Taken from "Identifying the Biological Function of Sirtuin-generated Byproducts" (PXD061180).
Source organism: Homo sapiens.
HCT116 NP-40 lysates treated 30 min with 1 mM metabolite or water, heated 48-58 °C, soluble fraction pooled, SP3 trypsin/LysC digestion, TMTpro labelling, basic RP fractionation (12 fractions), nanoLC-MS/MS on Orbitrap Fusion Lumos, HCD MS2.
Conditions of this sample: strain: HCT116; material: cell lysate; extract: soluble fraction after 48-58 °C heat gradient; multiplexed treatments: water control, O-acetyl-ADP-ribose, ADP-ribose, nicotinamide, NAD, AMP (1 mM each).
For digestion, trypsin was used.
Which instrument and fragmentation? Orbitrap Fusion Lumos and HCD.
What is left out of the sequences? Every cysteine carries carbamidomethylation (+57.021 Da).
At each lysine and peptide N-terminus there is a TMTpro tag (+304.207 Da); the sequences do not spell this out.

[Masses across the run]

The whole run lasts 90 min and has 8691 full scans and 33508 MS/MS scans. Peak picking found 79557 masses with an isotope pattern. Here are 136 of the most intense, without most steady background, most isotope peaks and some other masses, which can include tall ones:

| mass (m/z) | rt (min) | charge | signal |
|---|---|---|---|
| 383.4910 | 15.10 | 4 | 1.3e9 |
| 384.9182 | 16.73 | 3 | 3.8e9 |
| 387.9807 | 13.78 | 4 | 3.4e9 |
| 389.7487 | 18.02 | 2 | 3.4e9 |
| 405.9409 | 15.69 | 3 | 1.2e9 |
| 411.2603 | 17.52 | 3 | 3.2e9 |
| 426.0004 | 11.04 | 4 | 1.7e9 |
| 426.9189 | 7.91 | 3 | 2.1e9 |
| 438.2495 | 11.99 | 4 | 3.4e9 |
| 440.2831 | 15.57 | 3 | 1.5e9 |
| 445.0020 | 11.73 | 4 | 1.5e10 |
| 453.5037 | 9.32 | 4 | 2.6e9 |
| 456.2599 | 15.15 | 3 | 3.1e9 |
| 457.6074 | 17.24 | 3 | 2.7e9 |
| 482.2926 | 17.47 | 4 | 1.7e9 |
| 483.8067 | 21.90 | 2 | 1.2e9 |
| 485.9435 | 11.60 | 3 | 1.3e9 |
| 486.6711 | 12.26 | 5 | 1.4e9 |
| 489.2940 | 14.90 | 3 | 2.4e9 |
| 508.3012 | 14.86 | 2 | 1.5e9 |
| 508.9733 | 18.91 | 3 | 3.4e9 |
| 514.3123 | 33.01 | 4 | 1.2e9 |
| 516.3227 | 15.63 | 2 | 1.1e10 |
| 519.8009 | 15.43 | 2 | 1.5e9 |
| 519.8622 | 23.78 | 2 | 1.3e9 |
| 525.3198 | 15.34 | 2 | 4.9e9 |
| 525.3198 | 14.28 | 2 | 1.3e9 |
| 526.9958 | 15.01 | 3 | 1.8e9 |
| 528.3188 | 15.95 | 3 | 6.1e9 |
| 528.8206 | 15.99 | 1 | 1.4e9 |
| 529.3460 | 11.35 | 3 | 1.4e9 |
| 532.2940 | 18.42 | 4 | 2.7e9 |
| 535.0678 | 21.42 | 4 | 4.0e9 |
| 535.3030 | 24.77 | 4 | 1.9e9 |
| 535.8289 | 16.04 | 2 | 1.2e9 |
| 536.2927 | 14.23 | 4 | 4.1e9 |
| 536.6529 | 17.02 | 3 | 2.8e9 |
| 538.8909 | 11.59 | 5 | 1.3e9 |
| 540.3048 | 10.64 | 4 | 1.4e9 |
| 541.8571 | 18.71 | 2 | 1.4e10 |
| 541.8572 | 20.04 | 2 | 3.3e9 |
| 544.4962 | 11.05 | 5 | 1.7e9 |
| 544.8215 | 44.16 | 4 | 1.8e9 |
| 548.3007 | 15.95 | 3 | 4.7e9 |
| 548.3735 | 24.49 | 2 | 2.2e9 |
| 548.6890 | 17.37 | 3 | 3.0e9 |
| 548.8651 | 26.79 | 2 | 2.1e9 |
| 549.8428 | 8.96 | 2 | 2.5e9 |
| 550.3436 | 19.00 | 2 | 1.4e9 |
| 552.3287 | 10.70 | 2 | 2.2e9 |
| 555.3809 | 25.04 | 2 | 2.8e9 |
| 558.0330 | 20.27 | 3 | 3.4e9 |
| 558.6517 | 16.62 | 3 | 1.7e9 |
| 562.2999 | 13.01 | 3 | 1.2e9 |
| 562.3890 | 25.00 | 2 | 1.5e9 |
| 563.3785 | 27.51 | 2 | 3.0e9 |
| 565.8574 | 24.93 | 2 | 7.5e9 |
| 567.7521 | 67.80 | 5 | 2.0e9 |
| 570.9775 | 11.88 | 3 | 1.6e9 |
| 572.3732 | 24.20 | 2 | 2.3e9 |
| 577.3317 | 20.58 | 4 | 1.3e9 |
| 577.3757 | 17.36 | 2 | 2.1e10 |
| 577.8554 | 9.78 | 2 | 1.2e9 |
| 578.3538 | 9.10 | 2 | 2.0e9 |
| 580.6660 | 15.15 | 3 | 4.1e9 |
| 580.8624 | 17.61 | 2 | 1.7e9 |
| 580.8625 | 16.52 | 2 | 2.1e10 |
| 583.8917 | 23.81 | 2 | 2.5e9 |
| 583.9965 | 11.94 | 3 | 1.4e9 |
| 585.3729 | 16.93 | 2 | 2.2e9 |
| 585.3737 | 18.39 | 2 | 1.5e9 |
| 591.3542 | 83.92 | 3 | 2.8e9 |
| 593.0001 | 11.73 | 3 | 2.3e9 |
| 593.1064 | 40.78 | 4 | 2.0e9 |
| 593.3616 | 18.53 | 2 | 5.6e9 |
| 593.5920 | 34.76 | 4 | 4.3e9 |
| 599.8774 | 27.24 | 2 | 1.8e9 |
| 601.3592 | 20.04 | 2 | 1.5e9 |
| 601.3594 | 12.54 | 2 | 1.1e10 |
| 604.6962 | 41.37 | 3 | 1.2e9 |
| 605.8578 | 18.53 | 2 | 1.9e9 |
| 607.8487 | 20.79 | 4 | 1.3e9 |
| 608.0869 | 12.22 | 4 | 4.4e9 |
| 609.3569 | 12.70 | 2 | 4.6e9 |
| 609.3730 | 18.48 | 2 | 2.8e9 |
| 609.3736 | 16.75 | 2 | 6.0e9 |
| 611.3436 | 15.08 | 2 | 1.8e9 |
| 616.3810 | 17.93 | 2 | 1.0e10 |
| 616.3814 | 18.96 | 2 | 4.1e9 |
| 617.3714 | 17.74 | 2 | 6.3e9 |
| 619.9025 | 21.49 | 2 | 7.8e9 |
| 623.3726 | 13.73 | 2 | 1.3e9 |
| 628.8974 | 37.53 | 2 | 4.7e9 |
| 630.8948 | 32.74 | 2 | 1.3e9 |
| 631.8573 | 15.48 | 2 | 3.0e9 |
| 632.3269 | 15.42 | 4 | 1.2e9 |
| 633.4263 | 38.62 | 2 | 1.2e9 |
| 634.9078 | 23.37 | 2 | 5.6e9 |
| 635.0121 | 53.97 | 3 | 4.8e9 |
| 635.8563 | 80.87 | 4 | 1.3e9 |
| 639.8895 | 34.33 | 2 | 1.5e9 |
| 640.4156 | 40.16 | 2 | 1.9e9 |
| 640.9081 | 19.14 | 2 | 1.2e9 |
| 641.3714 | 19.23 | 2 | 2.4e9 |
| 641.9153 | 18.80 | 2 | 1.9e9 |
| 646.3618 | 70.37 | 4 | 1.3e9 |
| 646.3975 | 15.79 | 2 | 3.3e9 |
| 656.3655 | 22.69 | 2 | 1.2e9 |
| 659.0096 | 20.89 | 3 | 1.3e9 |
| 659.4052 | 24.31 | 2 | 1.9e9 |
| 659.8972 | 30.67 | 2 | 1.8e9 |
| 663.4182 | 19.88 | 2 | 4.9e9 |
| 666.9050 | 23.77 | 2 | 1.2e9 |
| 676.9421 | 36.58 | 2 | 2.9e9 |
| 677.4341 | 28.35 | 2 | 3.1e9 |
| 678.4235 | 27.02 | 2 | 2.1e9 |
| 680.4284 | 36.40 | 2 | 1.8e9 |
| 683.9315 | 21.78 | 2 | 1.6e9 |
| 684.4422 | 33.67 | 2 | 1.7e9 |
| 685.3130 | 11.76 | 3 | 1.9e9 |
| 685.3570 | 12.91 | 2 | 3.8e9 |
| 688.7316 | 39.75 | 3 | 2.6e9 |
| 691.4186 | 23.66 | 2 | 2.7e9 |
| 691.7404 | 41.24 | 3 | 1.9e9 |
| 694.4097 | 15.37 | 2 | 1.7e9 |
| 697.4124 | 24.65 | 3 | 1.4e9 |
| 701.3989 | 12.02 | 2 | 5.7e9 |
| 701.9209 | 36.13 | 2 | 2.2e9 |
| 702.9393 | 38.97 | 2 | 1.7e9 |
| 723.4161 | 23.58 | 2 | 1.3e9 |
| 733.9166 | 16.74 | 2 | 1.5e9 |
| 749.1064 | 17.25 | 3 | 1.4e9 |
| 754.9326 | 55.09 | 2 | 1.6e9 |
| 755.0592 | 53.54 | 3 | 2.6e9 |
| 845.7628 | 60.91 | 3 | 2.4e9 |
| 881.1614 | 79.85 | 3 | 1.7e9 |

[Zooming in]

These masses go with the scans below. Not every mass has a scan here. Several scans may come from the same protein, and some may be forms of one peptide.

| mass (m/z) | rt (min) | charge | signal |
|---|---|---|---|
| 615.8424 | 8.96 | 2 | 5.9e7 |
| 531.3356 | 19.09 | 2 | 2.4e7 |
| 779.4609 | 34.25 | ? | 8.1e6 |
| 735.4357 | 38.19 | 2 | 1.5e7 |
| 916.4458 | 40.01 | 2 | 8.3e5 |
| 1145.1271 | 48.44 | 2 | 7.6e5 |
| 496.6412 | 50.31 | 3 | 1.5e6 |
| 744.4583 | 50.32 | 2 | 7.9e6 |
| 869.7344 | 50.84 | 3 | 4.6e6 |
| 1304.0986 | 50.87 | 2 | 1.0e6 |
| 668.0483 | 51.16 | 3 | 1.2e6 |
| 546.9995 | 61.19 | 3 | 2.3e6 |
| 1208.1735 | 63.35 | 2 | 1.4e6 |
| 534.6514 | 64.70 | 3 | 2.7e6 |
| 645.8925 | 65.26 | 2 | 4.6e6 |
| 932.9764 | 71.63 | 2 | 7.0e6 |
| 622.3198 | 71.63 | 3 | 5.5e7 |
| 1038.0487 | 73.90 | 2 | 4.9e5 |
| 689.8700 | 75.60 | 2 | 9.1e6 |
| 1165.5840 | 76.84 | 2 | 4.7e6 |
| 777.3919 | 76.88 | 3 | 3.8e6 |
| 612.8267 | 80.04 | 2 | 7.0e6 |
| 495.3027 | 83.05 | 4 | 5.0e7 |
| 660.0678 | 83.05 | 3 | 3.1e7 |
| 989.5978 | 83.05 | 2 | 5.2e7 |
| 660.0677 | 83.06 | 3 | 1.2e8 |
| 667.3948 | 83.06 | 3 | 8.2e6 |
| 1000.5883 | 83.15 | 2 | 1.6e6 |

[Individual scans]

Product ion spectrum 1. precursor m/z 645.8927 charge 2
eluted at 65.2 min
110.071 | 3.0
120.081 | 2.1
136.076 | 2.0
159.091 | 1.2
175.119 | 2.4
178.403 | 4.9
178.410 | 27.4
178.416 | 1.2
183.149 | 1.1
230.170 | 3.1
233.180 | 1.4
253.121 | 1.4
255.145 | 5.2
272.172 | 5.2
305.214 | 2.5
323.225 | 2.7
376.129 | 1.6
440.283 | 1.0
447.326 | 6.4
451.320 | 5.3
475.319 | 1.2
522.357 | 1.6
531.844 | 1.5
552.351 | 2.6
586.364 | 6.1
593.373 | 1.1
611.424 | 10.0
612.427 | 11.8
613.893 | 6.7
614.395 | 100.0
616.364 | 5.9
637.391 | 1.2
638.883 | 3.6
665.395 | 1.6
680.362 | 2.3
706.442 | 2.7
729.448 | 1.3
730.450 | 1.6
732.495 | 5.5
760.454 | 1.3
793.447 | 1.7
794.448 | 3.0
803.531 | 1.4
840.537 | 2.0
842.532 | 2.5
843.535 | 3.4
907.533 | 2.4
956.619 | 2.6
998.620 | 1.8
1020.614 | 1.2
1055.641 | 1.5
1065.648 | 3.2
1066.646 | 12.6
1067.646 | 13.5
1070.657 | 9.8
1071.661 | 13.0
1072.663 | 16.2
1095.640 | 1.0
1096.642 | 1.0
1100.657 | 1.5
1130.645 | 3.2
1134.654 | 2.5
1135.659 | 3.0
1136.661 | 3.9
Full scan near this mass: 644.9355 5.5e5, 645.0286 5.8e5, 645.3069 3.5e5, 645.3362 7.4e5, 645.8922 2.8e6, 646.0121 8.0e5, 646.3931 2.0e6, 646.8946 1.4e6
Annotation: 175.119 [y1]; 272.172 [y2]; 611.424 [y5]; 680.362 [b3]; 793.447 [b4]; 255.145 [y2-NH3]; 616.364 [b3-CH4SO]; 729.448 [b4-CH4SO]; 842.532 [b5-CH4SO]; 613.893 [p-CH4SO^2+]; 305.214 [intact tag]
Possible peptides:
1) M[+15.9949]IDLIIPR	0.90
From: Delta-1-pyrroline-5-carboxylate synthase (ALDH18A1, P54886)

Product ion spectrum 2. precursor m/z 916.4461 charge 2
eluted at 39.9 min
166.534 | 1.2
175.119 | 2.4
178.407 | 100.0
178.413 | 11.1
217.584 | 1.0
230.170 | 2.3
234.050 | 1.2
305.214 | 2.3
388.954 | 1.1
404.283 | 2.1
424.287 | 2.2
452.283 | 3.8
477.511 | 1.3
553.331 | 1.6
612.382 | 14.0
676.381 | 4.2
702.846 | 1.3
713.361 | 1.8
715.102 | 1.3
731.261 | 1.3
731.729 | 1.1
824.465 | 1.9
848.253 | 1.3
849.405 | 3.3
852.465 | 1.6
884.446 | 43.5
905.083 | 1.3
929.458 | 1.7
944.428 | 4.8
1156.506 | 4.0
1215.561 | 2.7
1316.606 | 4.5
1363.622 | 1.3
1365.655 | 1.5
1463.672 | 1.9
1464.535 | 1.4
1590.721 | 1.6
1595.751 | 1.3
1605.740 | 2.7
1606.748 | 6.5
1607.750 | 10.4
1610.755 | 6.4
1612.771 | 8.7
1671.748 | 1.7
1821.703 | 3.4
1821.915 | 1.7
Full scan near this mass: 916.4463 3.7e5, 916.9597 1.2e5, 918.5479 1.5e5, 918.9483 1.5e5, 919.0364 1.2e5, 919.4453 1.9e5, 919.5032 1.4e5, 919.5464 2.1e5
Annotation: 175.119 [y1]; 676.381 [y6]; 452.283 [b1]; 553.331 [b2]; 713.361 [b3]; 944.428 [b5]; 1156.506 [b7]; 612.382 [y6-CH4SO]; 824.465 [y8-CH4SO]; 1215.561 [y11-CH4SO]; 1316.606 [y12-CH4SO]; 424.287 [a1]; 884.446 [p-CH4SO^2+]; 305.214 [intact tag]
Possible peptides:
1) FTCACPDGM[+15.9949]LLAR	0.75
From: Low-density lipoprotein receptor (LDLR, P01130), if the peptide is right

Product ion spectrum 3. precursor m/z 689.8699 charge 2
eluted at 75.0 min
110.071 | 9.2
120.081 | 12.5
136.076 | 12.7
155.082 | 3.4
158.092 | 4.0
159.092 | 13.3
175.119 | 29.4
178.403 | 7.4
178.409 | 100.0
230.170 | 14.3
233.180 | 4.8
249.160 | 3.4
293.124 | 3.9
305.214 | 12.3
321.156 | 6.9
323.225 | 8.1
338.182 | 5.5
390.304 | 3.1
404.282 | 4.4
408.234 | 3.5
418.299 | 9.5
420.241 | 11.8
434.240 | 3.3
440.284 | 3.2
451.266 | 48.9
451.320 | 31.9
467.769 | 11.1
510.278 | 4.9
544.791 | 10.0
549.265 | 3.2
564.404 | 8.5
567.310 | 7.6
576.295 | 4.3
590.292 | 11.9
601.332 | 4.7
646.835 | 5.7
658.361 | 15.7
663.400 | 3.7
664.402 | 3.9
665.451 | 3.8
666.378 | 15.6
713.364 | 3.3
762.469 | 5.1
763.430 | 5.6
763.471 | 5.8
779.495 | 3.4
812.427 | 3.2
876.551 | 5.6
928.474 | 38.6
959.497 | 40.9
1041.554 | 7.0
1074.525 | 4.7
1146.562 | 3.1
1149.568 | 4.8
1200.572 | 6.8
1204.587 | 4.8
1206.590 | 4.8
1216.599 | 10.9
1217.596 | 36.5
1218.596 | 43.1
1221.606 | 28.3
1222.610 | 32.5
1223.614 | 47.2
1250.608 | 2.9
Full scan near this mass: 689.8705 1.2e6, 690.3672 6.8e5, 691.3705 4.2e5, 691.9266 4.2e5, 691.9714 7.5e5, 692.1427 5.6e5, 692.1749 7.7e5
Annotation: 175.119 [y1]; 338.182 [y2]; 451.266 [y3]; 713.364 [y5]; 812.427 [y6]; 959.497 [y7]; 420.241 [b1]; 567.310 [b2]; 666.378 [b3]; 928.474 [b5]; 1041.554 [b6]; 158.092 [y1-NH3]; 321.156 [y2-NH3]; 434.240 [y3-NH3]; 549.265 [y4-NH3]; 120.081 [immonium F]; 136.076 [immonium Y]; 305.214 [intact tag]
Possible peptides:
1) DFVFDIYR	0.99
From: Translation initiation factor eIF2 assembly protein (CDC123, O75794)

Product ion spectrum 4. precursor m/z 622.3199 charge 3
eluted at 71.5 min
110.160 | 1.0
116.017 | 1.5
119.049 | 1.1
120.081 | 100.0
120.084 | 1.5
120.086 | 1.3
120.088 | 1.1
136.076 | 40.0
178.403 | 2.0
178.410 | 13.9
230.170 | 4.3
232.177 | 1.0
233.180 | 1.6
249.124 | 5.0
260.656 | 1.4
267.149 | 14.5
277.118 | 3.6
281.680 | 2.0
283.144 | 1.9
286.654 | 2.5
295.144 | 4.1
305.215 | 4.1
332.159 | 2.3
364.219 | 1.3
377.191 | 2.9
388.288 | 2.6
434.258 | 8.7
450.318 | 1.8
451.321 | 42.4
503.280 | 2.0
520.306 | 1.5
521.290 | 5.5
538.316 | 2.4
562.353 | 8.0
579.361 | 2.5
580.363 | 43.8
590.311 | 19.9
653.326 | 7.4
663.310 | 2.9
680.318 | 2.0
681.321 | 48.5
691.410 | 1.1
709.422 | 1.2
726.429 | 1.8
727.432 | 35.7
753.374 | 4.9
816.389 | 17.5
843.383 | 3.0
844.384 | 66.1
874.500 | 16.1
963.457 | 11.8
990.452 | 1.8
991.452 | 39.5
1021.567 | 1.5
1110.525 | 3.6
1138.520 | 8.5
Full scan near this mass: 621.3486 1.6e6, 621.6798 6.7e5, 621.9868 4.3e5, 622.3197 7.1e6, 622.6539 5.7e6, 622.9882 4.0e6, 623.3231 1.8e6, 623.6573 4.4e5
Annotation: 451.321 [y1]; 580.363 [y2]; 727.432 [y3]; 364.219 [y3^2+]; 874.500 [y4]; 1021.567 [y5]; 434.258 [b1]; 521.290 [b2]; 681.321 [b3]; 844.384 [b4]; 991.452 [b5]; 1138.520 [b6]; 562.353 [y2-H2O]; 281.680 [y2-H2O^2+]; 709.422 [y3-H2O]; 503.280 [b2-H2O]; 663.310 [b3-H2O]; 653.326 [a3]; 816.389 [a4]; 963.457 [a5]; 1110.525 [a6]; 249.124 [internal-FE-CO]; 267.149 [internal-FF-CO]; 277.118 [internal-FE]; 295.144 [internal-FF]; 120.081 [immonium F]; 136.076 [immonium Y]; 305.215 [intact tag]
Possible peptides:
1) ESCYFFFEK	0.99
From: DNA repair protein XRCC4 (XRCC4, Q13426)

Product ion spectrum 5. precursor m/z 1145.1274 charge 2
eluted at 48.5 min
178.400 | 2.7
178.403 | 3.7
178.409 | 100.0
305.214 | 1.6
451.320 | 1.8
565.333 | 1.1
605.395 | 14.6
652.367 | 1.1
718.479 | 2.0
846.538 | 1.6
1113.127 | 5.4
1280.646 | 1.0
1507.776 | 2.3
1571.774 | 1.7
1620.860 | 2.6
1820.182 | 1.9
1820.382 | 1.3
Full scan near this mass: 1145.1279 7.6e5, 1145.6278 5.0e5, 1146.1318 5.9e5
Annotation: 451.320 [y1]; 605.395 [y3]; 718.479 [y4]; 846.538 [y5]; 565.333 [b2]; 652.367 [b3]; 1571.774 [b12]; 1620.860 [y13-NH3]; 1280.646 [b10-CH4SO]; 1507.776 [b12-CH4SO]; 1113.127 [p-CH4SO^2+]; 305.214 [intact tag]
Possible peptides:
1) M[+15.9949]LSSGVCTSTVQLPGK	0.90
From: Retinol dehydrogenase 11 (RDH11, Q8TC12)

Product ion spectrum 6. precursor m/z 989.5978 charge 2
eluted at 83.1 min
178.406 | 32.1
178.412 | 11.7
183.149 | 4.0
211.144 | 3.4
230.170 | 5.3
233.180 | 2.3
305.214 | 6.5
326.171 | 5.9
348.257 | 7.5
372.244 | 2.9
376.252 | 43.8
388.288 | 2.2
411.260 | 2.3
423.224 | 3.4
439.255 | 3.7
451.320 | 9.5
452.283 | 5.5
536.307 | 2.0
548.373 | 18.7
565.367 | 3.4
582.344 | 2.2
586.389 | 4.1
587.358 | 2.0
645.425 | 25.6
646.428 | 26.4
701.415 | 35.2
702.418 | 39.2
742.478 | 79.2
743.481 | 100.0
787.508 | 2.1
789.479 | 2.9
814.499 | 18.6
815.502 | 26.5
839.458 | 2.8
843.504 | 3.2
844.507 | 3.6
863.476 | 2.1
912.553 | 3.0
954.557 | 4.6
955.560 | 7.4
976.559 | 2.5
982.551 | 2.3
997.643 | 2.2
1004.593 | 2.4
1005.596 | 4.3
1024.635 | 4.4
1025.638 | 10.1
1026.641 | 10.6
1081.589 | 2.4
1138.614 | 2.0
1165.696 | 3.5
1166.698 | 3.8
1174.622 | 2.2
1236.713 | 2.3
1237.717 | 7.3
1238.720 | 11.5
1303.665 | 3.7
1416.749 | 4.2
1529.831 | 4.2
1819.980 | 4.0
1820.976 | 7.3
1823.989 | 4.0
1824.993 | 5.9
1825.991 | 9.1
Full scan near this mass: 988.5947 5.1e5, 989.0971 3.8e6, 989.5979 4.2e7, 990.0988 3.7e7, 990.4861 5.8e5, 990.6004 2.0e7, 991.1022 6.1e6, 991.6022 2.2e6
Annotation: 451.320 [y1]; 548.373 [y2]; 645.425 [y3]; 742.478 [y4]; 954.557 [y6]; 376.252 [b1]; 586.389 [b3]; 701.415 [b4]; 814.499 [b5]; 1024.635 [b7]; 1236.713 [b9]; 348.257 [a1]; 326.171 [internal-PLD]; 423.224 [internal-PIPD]; 439.255 [internal-PLDI]; 536.307 [internal-PLDIP]; 305.214 [intact tag]
Possible peptides:
1) APLDIPIPDPPPK	0.99
From: Proteasome activator complex subunit 2 (PSME2, Q9UL46)

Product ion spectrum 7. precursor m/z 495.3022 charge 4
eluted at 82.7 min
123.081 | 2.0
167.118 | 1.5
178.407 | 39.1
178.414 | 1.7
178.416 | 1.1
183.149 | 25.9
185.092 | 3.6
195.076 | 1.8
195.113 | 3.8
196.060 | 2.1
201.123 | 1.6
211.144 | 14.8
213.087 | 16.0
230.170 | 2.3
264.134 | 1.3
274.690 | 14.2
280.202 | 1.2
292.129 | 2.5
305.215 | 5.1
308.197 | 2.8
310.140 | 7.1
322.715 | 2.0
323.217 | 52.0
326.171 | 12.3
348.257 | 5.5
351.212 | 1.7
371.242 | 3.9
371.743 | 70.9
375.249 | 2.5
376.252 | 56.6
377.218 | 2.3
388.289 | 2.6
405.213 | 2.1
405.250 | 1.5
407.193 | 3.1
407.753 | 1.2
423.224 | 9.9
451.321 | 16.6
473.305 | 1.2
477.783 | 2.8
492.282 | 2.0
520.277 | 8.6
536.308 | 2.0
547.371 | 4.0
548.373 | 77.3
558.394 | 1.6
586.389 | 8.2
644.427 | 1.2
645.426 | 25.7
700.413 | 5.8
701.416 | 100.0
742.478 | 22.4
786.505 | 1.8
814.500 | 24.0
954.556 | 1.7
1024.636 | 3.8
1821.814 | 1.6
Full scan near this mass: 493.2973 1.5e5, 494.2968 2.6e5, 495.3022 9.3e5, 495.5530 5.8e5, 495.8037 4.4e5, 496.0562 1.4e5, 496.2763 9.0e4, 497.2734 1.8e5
The same neutral mass as scan 6, in a different charge state and at about the same time. Recurring here: that scan's b4, b5, b7, y1, y2, y3, y4 and y6.
Annotation: 451.321 [y1]; 548.373 [y2]; 274.690 [y2^2+]; 645.426 [y3]; 323.217 [y3^2+]; 742.478 [y4]; 371.743 [y4^2+]; 954.556 [y6]; 477.783 [y6^2+]; 376.252 [b1]; 473.305 [b2]; 586.389 [b3]; 701.416 [b4]; 814.500 [b5]; 1024.636 [b7]; 348.257 [a1]; 558.394 [a3]; 786.505 [a5]; 167.118 [internal-PP-CO]; 183.149 [internal-PL-CO]; 185.092 [internal-PD-CO]; 195.113 [internal-PP]; 211.144 [internal-PL]; 213.087 [internal-PD]; 308.197 [internal-PIP]; 310.140 [internal-PDP]; 326.171 [internal-PLD]; 407.193 [internal-PDPP]; 423.224 [internal-PIPD]; 520.277 [internal-PIPDP]; 536.308 [internal-PLDIP]; 305.215 [intact tag]
Possible peptides:
1) APLDIPIPDPPPK	0.99
From: Proteasome activator complex subunit 2 (PSME2, Q9UL46)

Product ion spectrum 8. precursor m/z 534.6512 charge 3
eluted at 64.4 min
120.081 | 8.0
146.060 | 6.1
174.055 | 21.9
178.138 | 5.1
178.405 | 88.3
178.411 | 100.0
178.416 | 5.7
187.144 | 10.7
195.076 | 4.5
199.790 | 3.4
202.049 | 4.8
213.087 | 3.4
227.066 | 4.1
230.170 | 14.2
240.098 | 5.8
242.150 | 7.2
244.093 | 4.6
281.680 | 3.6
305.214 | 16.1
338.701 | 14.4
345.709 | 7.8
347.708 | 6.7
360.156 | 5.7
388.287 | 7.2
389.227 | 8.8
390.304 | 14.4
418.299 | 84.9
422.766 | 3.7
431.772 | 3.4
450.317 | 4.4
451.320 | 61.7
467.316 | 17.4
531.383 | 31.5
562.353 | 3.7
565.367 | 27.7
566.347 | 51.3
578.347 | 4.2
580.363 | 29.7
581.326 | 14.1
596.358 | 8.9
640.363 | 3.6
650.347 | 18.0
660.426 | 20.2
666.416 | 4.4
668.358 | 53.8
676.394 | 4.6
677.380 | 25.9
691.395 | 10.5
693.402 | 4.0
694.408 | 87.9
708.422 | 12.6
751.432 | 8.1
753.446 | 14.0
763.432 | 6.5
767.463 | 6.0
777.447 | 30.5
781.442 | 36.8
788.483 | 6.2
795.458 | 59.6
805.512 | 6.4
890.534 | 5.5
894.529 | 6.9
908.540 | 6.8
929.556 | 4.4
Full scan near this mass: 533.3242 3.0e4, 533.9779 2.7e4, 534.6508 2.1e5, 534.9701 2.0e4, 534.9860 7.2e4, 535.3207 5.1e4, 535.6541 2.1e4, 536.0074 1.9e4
Annotation: 451.320 [y1]; 566.347 [y2]; 347.708 [y3^2+]; 418.299 [b1]; 565.367 [b2]; 694.408 [b3]; 795.458 [b4]; 908.540 [b5]; 677.380 [y3-NH3]; 338.701 [y3-H2O^2+]; 676.394 [b3-H2O]; 777.447 [b4-H2O]; 890.534 [b5-H2O]; 390.304 [a1]; 666.416 [a3]; 767.463 [a4]; 242.150 [internal-LQ]; 244.093 [internal-QD]; 120.081 [immonium F]; 305.214 [intact tag]
Possible peptides:
1) IFETLQDK	0.99
From: Tuftelin-interacting protein 11 (TFIP11, Q9UBB9)

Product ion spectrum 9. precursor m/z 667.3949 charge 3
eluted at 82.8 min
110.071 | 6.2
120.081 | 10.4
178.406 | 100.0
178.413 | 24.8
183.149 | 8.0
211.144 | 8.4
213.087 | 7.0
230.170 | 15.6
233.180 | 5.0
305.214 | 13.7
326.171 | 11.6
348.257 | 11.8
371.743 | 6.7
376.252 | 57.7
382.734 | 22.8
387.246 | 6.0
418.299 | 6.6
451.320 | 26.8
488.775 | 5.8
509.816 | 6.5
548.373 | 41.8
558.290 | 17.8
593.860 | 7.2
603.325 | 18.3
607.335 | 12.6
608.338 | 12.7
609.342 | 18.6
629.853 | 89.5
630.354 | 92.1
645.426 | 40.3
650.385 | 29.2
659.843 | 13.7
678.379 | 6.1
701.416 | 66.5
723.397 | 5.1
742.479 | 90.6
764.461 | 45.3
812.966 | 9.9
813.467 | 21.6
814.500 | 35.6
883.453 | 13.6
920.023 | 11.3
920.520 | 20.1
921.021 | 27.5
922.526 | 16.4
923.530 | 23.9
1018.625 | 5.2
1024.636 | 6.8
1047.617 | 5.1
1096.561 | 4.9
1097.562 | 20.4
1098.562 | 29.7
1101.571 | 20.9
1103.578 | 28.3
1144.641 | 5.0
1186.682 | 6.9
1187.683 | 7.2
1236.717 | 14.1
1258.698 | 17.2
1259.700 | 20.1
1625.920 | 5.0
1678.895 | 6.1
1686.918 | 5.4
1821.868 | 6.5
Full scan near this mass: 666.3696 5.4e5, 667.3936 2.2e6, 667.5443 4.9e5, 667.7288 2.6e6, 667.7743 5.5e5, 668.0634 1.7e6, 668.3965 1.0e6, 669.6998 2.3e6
Compared with scan 6, the neutral mass is about 21.98 Da heavier. Shared peaks include scan 6's b1, b4, b5, b7, y1, y2, y3 and y4. Shifted by that mass: that scan's b9 to 1258.698.
Annotation: 451.320 [y1]; 548.373 [y2]; 645.426 [y3]; 742.479 [y4]; 371.743 [y4^2+]; 488.775 [y6^2+]; 1186.682 [y8]; 650.385 [y9^2+]; 812.966 [y12^2+]; 376.252 [b1]; 701.416 [b4]; 814.500 [b5]; 1024.636 [b7]; 1258.698 [b9]; 348.257 [a1]; 326.171 [internal-PLD]; 305.214 [intact tag]; 1187.683 [y8 iso1]; 1259.700 [b9 iso1]
Possible peptides:
1) APLDIPIPDPPPK, carrying a sodium ion in place of a proton (+21.982 Da) at an undetermined site	0.90
From: Proteasome activator complex subunit 2 (PSME2, Q9UL46)

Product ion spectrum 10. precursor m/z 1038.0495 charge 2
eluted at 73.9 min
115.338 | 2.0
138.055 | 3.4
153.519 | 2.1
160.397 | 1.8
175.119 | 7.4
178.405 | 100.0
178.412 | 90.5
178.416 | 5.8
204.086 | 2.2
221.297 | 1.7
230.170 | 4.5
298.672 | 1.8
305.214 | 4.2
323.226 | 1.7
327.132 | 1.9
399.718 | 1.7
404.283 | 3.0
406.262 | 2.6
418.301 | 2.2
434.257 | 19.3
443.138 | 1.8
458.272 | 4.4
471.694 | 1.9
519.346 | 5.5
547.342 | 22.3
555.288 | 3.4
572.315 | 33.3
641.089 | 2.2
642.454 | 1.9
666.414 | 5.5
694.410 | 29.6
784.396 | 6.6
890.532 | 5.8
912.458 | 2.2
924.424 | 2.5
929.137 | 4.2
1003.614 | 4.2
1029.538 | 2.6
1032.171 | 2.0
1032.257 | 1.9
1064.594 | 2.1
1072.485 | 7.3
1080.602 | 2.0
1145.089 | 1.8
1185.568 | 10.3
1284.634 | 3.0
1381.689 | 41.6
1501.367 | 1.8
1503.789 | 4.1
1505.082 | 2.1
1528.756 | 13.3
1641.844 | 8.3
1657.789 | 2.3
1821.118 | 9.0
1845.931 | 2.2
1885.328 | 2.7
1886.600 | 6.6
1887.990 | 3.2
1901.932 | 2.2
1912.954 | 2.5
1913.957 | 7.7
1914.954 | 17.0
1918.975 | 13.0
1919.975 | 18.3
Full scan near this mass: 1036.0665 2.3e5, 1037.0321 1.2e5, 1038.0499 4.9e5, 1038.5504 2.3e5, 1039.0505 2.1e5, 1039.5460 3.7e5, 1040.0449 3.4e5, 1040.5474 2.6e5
Annotation: 175.119 [y1]; 458.272 [y4]; 572.315 [y5]; 784.396 [y7]; 912.458 [y8]; 1072.485 [y9]; 1185.568 [y10]; 1284.634 [y11]; 1381.689 [y12]; 1528.756 [y13]; 1641.844 [y14]; 434.257 [b1]; 547.342 [b2]; 694.410 [b3]; 890.532 [b5]; 1003.614 [b6]; 1503.789 [b10]; 555.288 [y5-NH3]; 406.262 [a1]; 519.346 [a2]; 666.414 [a3]; 1029.538 [p-NH3^2+]; 327.132 [internal-PDN]; 305.214 [intact tag]
Possible peptides:
1) ELFPVLCQPDNPSVR	0.99
From: ATP-dependent RNA helicase DHX8 (DHX8, Q14562)

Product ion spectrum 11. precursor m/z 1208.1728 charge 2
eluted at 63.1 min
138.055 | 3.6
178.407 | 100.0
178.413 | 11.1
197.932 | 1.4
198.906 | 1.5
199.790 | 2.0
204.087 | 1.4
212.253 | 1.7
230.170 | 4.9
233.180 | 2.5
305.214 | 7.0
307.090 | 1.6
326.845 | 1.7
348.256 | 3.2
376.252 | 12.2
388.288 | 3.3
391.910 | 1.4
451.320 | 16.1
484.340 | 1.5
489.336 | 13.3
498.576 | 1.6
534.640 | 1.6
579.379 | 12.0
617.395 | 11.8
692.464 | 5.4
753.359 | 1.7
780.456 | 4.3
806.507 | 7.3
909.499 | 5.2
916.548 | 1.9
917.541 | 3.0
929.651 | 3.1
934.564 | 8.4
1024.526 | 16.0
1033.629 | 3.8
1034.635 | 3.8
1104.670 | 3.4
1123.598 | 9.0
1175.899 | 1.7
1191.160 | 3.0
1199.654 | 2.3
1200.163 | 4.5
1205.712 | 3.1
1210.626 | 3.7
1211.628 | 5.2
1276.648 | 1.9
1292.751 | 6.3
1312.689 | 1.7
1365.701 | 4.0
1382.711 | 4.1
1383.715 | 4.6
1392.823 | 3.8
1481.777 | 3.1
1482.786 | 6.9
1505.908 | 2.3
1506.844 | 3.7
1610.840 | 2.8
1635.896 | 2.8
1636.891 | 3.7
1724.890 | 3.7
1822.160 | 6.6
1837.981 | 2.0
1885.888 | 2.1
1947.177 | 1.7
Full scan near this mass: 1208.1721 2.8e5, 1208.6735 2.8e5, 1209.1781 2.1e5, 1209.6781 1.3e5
Annotation: 451.320 [y1]; 579.379 [y2]; 692.464 [y3]; 806.507 [y4]; 934.564 [y5]; 1033.629 [y6]; 1104.670 [y7]; 1205.712 [y8]; 1292.751 [y9]; 1506.844 [y11]; 1635.896 [y12]; 376.252 [b1]; 489.336 [b2]; 617.395 [b3]; 780.456 [b4]; 909.499 [b5]; 1024.526 [b6]; 1123.598 [b7]; 1210.626 [b8]; 1382.711 [b10]; 1481.777 [b11]; 917.541 [y5-NH3]; 348.256 [a1]; 1199.654 [p-NH3^2+]; 305.214 [intact tag]; 1034.635 [y6 iso1]; 1200.163 [p-NH3^2+ iso1]; 1211.628 [b8 iso1]; 1383.715 [b10 iso1]; 1636.891 [y12 iso1]
Possible peptides:
1) ALQYEDVSTAVQNLQK	0.99
From: Vacuolar protein sorting-associated protein VTA1 homolog (VTA1, Q9NP79)

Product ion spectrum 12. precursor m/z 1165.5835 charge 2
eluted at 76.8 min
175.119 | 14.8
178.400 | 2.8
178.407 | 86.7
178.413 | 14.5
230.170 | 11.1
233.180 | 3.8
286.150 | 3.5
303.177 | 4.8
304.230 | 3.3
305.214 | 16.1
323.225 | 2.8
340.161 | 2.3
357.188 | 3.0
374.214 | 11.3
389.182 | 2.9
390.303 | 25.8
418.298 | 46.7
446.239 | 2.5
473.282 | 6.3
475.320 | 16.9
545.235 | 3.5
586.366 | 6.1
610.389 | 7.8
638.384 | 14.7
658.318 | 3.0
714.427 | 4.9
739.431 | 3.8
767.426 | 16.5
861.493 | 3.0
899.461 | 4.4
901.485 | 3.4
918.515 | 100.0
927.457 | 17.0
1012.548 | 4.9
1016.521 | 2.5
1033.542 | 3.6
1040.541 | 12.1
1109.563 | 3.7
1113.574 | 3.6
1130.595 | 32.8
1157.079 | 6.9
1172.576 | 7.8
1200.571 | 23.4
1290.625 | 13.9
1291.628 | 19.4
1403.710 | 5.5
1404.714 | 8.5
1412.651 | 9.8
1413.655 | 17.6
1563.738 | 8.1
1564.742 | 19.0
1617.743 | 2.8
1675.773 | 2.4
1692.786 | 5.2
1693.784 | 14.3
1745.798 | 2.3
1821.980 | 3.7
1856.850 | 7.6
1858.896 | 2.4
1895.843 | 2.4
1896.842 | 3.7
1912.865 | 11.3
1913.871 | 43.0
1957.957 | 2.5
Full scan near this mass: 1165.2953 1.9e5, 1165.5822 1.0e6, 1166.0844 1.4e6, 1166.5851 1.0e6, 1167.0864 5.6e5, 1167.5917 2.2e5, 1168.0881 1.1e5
Annotation: 175.119 [y1]; 303.177 [y2]; 374.214 [y3]; 473.282 [y4]; 586.366 [y5]; 714.427 [y6]; 861.493 [y7]; 918.515 [y8]; 1033.542 [y9]; 1130.595 [y10]; 1290.625 [y11]; 1403.710 [y12]; 1563.738 [y13]; 1692.786 [y14]; 1912.865 [y16]; 418.298 [b1]; 475.320 [b2]; 638.384 [b3]; 767.426 [b4]; 927.457 [b5]; 1040.541 [b6]; 1200.571 [b7]; 1412.651 [b9]; 286.150 [y2-NH3]; 357.188 [y3-NH3]; 901.485 [y8-NH3]; 1016.521 [y9-NH3]; 1113.574 [y10-NH3]; 1895.843 [y16-NH3]; 390.303 [a1]; 610.389 [a3]; 739.431 [a4]; 899.461 [a5]; 1012.548 [a6]; 1172.576 [a7]; 1157.079 [p-NH3^2+]; 446.239 [internal-GFQL]; 545.235 [internal-PDGFQ]; 658.318 [internal-PDGFQL]; 305.214 [intact tag]; 1291.628 [y11 iso1]; 1404.714 [y12 iso1]; 1896.842 [y16-NH3 iso1]
Possible peptides:
1) IGYECLCPDGFQLVAQR	0.99
From: Low-density lipoprotein receptor (LDLR, P01130)

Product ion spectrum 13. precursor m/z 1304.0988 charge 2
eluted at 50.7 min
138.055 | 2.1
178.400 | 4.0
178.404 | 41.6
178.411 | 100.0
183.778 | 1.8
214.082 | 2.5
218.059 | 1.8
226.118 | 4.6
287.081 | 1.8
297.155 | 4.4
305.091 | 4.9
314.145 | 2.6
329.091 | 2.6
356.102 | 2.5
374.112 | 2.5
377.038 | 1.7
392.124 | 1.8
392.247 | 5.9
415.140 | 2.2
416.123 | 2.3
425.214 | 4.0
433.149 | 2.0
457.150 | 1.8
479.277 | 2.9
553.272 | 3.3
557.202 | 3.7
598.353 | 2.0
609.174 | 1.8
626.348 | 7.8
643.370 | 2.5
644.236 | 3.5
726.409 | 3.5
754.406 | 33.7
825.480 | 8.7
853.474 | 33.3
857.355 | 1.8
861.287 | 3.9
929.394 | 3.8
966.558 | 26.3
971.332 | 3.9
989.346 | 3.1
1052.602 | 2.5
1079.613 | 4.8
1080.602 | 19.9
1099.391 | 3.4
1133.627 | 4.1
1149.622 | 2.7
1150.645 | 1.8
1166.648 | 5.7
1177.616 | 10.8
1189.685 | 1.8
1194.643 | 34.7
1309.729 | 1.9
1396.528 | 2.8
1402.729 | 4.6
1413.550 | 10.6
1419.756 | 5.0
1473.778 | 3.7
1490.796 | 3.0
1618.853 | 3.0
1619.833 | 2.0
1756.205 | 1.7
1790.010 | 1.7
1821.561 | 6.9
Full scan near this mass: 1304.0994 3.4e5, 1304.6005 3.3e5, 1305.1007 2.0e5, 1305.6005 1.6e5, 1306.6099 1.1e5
Annotation: 557.202 [y5]; 644.236 [y6]; 861.287 [y8]; 989.346 [y9]; 1413.550 [y13]; 392.247 [b1]; 479.277 [b2]; 626.348 [b3]; 754.406 [b4]; 853.474 [b5]; 966.558 [b6]; 1080.602 [b7]; 1194.643 [b8]; 1419.756 [b10]; 1490.796 [b11]; 1618.853 [b12]; 971.332 [y9-H2O]; 1099.391 [y10-H2O]; 1396.528 [y13-NH3]; 1177.616 [b8-NH3]; 1402.729 [b10-NH3]; 1473.778 [b11-NH3]; 598.353 [a3]; 726.409 [a4]; 825.480 [a5]; 1052.602 [a7]; 1166.648 [a8]; 218.059 [internal-GC]; 226.118 [internal-PQ]; 287.081 [internal-GCS-H2O]; 297.155 [internal-PQA]; 305.091 [internal-GCS]; 314.145 [internal-QQG]; 392.124 [internal-SCGS]; 425.214 [internal-PQAQ]; 433.149 [internal-QGCS]; 553.272 [internal-PQAQQ]
Possible peptides:
1) SSFQVLNNPQAQQGCSCGSSF	0.99
From: Iron-sulfur cluster assembly 2 homolog, mitochondrial (ISCA2, Q86U28)

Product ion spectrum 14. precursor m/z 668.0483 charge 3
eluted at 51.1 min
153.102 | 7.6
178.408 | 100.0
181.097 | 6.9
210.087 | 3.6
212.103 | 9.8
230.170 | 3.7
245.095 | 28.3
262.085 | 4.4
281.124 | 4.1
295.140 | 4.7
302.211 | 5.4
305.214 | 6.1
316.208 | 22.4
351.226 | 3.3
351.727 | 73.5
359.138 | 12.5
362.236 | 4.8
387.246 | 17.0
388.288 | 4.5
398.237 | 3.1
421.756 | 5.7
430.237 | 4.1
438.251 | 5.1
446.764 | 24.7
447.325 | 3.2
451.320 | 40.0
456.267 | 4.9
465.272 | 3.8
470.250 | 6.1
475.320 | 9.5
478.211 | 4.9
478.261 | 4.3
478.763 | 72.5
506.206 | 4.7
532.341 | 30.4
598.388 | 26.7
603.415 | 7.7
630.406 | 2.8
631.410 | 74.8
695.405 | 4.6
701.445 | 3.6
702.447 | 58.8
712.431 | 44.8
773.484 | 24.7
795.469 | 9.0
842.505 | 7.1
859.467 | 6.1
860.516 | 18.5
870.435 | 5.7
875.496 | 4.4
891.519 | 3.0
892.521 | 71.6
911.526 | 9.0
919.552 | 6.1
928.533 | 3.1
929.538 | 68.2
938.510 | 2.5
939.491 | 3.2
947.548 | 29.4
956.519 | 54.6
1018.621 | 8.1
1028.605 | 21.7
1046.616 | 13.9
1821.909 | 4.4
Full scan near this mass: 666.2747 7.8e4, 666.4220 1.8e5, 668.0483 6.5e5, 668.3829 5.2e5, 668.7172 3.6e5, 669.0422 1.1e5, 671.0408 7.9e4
Annotation: 451.320 [y1]; 598.388 [y2]; 712.431 [y3]; 859.467 [y4]; 430.237 [y4^2+]; 956.519 [y5]; 478.763 [y5^2+]; 362.236 [b1]; 475.320 [b2]; 532.341 [b3]; 631.410 [b4]; 702.447 [b5]; 773.484 [b6]; 860.516 [b7]; 947.548 [b8]; 1046.616 [b9]; 695.405 [y3-NH3]; 795.469 [y4-CH4SO]; 398.237 [y4-CH4SO^2+]; 892.521 [y5-CH4SO]; 939.491 [y5-NH3]; 446.764 [y5-CH4SO^2+]; 470.250 [y5-NH3^2+]; 842.505 [b7-H2O]; 929.538 [b8-H2O]; 1028.605 [b9-H2O]; 447.325 [a2]; 603.415 [a4]; 919.552 [a8]; 1018.621 [a9]; 245.095 [internal-PM[+15.9949]]; 262.085 [internal-M[+15.9949]N]; 359.138 [internal-PM[+15.9949]N]; 506.206 [internal-PM[+15.9949]NF]; 305.214 [intact tag]
Possible peptides:
1) GIGVAASSVPM[+15.9949]NFK	0.99
From: Tuftelin-interacting protein 11 (TFIP11, Q9UBB9)

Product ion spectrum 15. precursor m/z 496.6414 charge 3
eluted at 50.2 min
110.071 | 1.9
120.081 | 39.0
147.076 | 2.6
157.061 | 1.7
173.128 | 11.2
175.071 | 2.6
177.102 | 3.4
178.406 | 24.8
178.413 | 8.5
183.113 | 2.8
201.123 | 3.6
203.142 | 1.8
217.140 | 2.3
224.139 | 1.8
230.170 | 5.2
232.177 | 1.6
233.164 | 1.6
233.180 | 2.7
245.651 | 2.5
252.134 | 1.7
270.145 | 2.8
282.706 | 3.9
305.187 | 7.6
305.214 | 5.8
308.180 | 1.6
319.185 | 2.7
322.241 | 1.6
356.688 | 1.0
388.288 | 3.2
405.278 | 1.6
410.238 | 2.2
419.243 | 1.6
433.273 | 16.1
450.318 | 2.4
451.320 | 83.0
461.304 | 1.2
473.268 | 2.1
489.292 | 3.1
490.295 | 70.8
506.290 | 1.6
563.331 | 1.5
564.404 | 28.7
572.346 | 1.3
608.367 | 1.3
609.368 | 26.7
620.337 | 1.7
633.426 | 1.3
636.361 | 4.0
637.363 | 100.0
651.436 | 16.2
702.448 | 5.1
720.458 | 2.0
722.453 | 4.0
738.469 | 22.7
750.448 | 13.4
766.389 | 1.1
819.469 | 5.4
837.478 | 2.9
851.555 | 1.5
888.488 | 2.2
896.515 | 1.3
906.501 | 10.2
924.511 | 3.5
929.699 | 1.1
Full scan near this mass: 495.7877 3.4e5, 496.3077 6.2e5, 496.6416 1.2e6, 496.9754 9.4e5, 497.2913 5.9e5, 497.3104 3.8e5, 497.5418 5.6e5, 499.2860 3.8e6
Annotation: 451.320 [y1]; 564.404 [y2]; 282.706 [y2^2+]; 651.436 [y3]; 738.469 [y4]; 851.555 [y5]; 433.273 [b1]; 490.295 [b2]; 637.363 [b3]; 750.448 [b4]; 837.478 [b5]; 924.511 [b6]; 633.426 [y3-H2O]; 720.458 [y4-H2O]; 473.268 [b2-NH3]; 620.337 [b3-NH3]; 819.469 [b5-H2O]; 906.501 [b6-H2O]; 405.278 [a1]; 609.368 [a3]; 722.453 [a4]; 896.515 [a6]; 147.076 [internal-SS-CO]; 157.061 [internal-SS-H2O]; 173.128 [internal-IS-CO]; 175.071 [internal-SS]; 183.113 [internal-IS-H2O]; 201.123 [internal-IS]; 120.081 [immonium F]; 305.214 [intact tag]
Possible peptides:
1) QGFISSLK	0.99
From: SEC23-interacting protein (SEC23IP, Q9Y6Y8)

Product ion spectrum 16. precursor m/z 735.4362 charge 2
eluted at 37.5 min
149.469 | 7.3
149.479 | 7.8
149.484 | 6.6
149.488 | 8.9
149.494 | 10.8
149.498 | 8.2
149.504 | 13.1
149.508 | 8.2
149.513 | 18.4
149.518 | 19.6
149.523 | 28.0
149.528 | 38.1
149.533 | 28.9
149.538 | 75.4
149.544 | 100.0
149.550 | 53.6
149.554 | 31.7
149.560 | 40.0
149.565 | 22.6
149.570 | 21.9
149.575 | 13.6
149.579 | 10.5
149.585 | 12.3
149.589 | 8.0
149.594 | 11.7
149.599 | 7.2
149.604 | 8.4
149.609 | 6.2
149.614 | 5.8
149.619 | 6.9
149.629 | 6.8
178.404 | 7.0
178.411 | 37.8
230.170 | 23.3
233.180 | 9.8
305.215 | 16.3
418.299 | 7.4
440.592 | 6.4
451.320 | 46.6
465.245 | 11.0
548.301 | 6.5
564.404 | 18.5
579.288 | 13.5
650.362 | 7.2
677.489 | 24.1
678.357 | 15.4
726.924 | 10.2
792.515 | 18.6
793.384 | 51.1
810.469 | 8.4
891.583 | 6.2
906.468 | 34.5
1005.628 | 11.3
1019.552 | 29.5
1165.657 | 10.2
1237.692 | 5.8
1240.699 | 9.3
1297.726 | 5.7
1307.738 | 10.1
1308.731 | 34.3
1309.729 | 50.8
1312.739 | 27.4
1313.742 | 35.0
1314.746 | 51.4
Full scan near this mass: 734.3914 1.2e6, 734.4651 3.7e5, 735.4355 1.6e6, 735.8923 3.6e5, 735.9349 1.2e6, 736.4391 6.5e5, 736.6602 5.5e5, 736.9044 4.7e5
Annotation: 451.320 [y1]; 564.404 [y2]; 677.489 [y3]; 792.515 [y4]; 891.583 [y5]; 1005.628 [y6]; 465.245 [b1]; 579.288 [b2]; 678.357 [b3]; 793.384 [b4]; 906.468 [b5]; 1019.552 [b6]; 650.362 [a3]; 726.924 [p-NH3^2+]; 305.215 [intact tag]
Possible peptides:
1) CNVDLLK	0.99
From: CCR4-NOT transcription complex subunit 8 (CNOT8, Q9UFF9) (or a close relative)

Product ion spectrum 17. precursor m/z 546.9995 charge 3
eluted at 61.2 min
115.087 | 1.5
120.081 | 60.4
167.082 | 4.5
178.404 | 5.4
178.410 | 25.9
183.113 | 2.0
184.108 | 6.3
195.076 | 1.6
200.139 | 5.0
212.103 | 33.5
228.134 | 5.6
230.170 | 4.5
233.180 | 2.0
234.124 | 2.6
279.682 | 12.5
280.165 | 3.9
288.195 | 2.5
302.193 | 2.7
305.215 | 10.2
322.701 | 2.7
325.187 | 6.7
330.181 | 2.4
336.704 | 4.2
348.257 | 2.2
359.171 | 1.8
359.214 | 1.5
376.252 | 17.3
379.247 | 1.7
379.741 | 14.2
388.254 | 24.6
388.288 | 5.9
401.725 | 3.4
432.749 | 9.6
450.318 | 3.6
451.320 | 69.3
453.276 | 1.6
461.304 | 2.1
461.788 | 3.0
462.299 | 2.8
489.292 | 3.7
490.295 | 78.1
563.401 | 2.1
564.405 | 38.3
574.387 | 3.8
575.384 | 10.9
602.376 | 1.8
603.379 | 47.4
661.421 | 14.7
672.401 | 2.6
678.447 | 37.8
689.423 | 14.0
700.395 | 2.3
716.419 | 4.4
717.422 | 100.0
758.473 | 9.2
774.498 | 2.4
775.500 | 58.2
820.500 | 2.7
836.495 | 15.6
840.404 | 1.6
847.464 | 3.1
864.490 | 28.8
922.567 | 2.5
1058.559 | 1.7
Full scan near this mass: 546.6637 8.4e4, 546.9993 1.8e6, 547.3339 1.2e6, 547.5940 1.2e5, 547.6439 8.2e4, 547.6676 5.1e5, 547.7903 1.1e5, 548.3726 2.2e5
Annotation: 451.320 [y1]; 564.405 [y2]; 678.447 [y3]; 775.500 [y4]; 388.254 [y4^2+]; 922.567 [y5]; 461.788 [y5^2+]; 376.252 [b1]; 490.295 [b2]; 603.379 [b3]; 717.422 [b4]; 864.490 [b5]; 661.421 [y3-NH3]; 758.473 [y4-NH3]; 379.741 [y4-NH3^2+]; 453.276 [y5-NH3^2+]; 700.395 [b4-NH3]; 847.464 [b5-NH3]; 1058.559 [b7-NH3]; 348.257 [a1]; 462.299 [a2]; 575.384 [a3]; 689.423 [a4]; 836.495 [a5]; 184.108 [internal-PN-CO]; 200.139 [internal-NI-CO]; 212.103 [internal-PN]; 228.134 [internal-NI]; 325.187 [internal-PNL]; 359.171 [internal-NFP]; 120.081 [immonium F]; 305.215 [intact tag]
Possible peptides:
1) ANINFPNLK	0.99
From: Histone-lysine N-methyltransferase 2D (KMT2D, O14686)

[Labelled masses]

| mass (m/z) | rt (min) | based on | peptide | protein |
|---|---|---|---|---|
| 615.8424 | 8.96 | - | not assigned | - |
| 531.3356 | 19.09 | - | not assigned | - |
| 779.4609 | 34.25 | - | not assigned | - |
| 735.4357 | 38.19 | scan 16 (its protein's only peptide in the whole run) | CNVDLLK | CNOT8 (or a close relative) (rests on one peptide) |
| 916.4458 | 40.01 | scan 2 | FTCACPDGM[+15.9949]LLAR (uncertain) | LDLR, if the peptide is right |
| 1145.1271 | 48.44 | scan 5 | M[+15.9949]LSSGVCTSTVQLPGK | RDH11 |
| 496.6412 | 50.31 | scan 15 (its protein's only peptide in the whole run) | QGFISSLK | SEC23IP (rests on one peptide) |
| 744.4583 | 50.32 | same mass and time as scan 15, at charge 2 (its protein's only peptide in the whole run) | QGFISSLK | SEC23IP (rests on one peptide) |
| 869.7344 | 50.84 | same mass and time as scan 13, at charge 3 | SSFQVLNNPQAQQGCSCGSSF | ISCA2 |
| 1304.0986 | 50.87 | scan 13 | SSFQVLNNPQAQQGCSCGSSF | ISCA2 |
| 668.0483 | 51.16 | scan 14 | GIGVAASSVPM[+15.9949]NFK | TFIP11 |
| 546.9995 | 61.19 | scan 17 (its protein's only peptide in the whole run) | ANINFPNLK | KMT2D (rests on one peptide) |
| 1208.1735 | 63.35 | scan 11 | ALQYEDVSTAVQNLQK | VTA1 |
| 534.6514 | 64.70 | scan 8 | IFETLQDK | TFIP11 |
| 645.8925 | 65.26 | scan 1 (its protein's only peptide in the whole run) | M[+15.9949]IDLIIPR | ALDH18A1 (rests on one peptide) |
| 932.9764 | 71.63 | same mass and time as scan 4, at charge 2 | ESCYFFFEK | XRCC4 |
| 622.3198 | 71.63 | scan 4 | ESCYFFFEK | XRCC4 |
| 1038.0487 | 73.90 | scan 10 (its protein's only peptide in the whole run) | ELFPVLCQPDNPSVR | DHX8 (rests on one peptide) |
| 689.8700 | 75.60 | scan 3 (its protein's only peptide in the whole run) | DFVFDIYR | CDC123 (rests on one peptide) |
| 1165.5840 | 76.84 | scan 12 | IGYECLCPDGFQLVAQR | LDLR |
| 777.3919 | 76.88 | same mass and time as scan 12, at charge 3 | IGYECLCPDGFQLVAQR | LDLR |
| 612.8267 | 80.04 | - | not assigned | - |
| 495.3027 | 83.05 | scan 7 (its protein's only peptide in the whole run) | APLDIPIPDPPPK | PSME2 (rests on one peptide) |
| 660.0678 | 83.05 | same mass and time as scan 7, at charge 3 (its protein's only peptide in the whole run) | APLDIPIPDPPPK | PSME2 (rests on one peptide) |
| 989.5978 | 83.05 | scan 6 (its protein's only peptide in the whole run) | APLDIPIPDPPPK | PSME2 (rests on one peptide) |
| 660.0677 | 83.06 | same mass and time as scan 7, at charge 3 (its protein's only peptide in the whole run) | APLDIPIPDPPPK | PSME2 (rests on one peptide) |
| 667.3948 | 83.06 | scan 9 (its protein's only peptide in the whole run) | APLDIPIPDPPPK, carrying a sodium ion in place of a proton (+21.982 Da) at an undetermined site | PSME2 (rests on one peptide) |
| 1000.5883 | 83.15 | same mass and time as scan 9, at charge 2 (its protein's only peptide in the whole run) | APLDIPIPDPPPK with a sodium ion in place of a proton (+21.982 Da) (unlocalised) | PSME2 (rests on one peptide) |

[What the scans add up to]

- Scans 8 and 14: 2 peptides of Tuftelin-interacting protein 11 (TFIP11, Q9UBB9). These scans cover residues 403-410 and 761-774 of its 837 residues.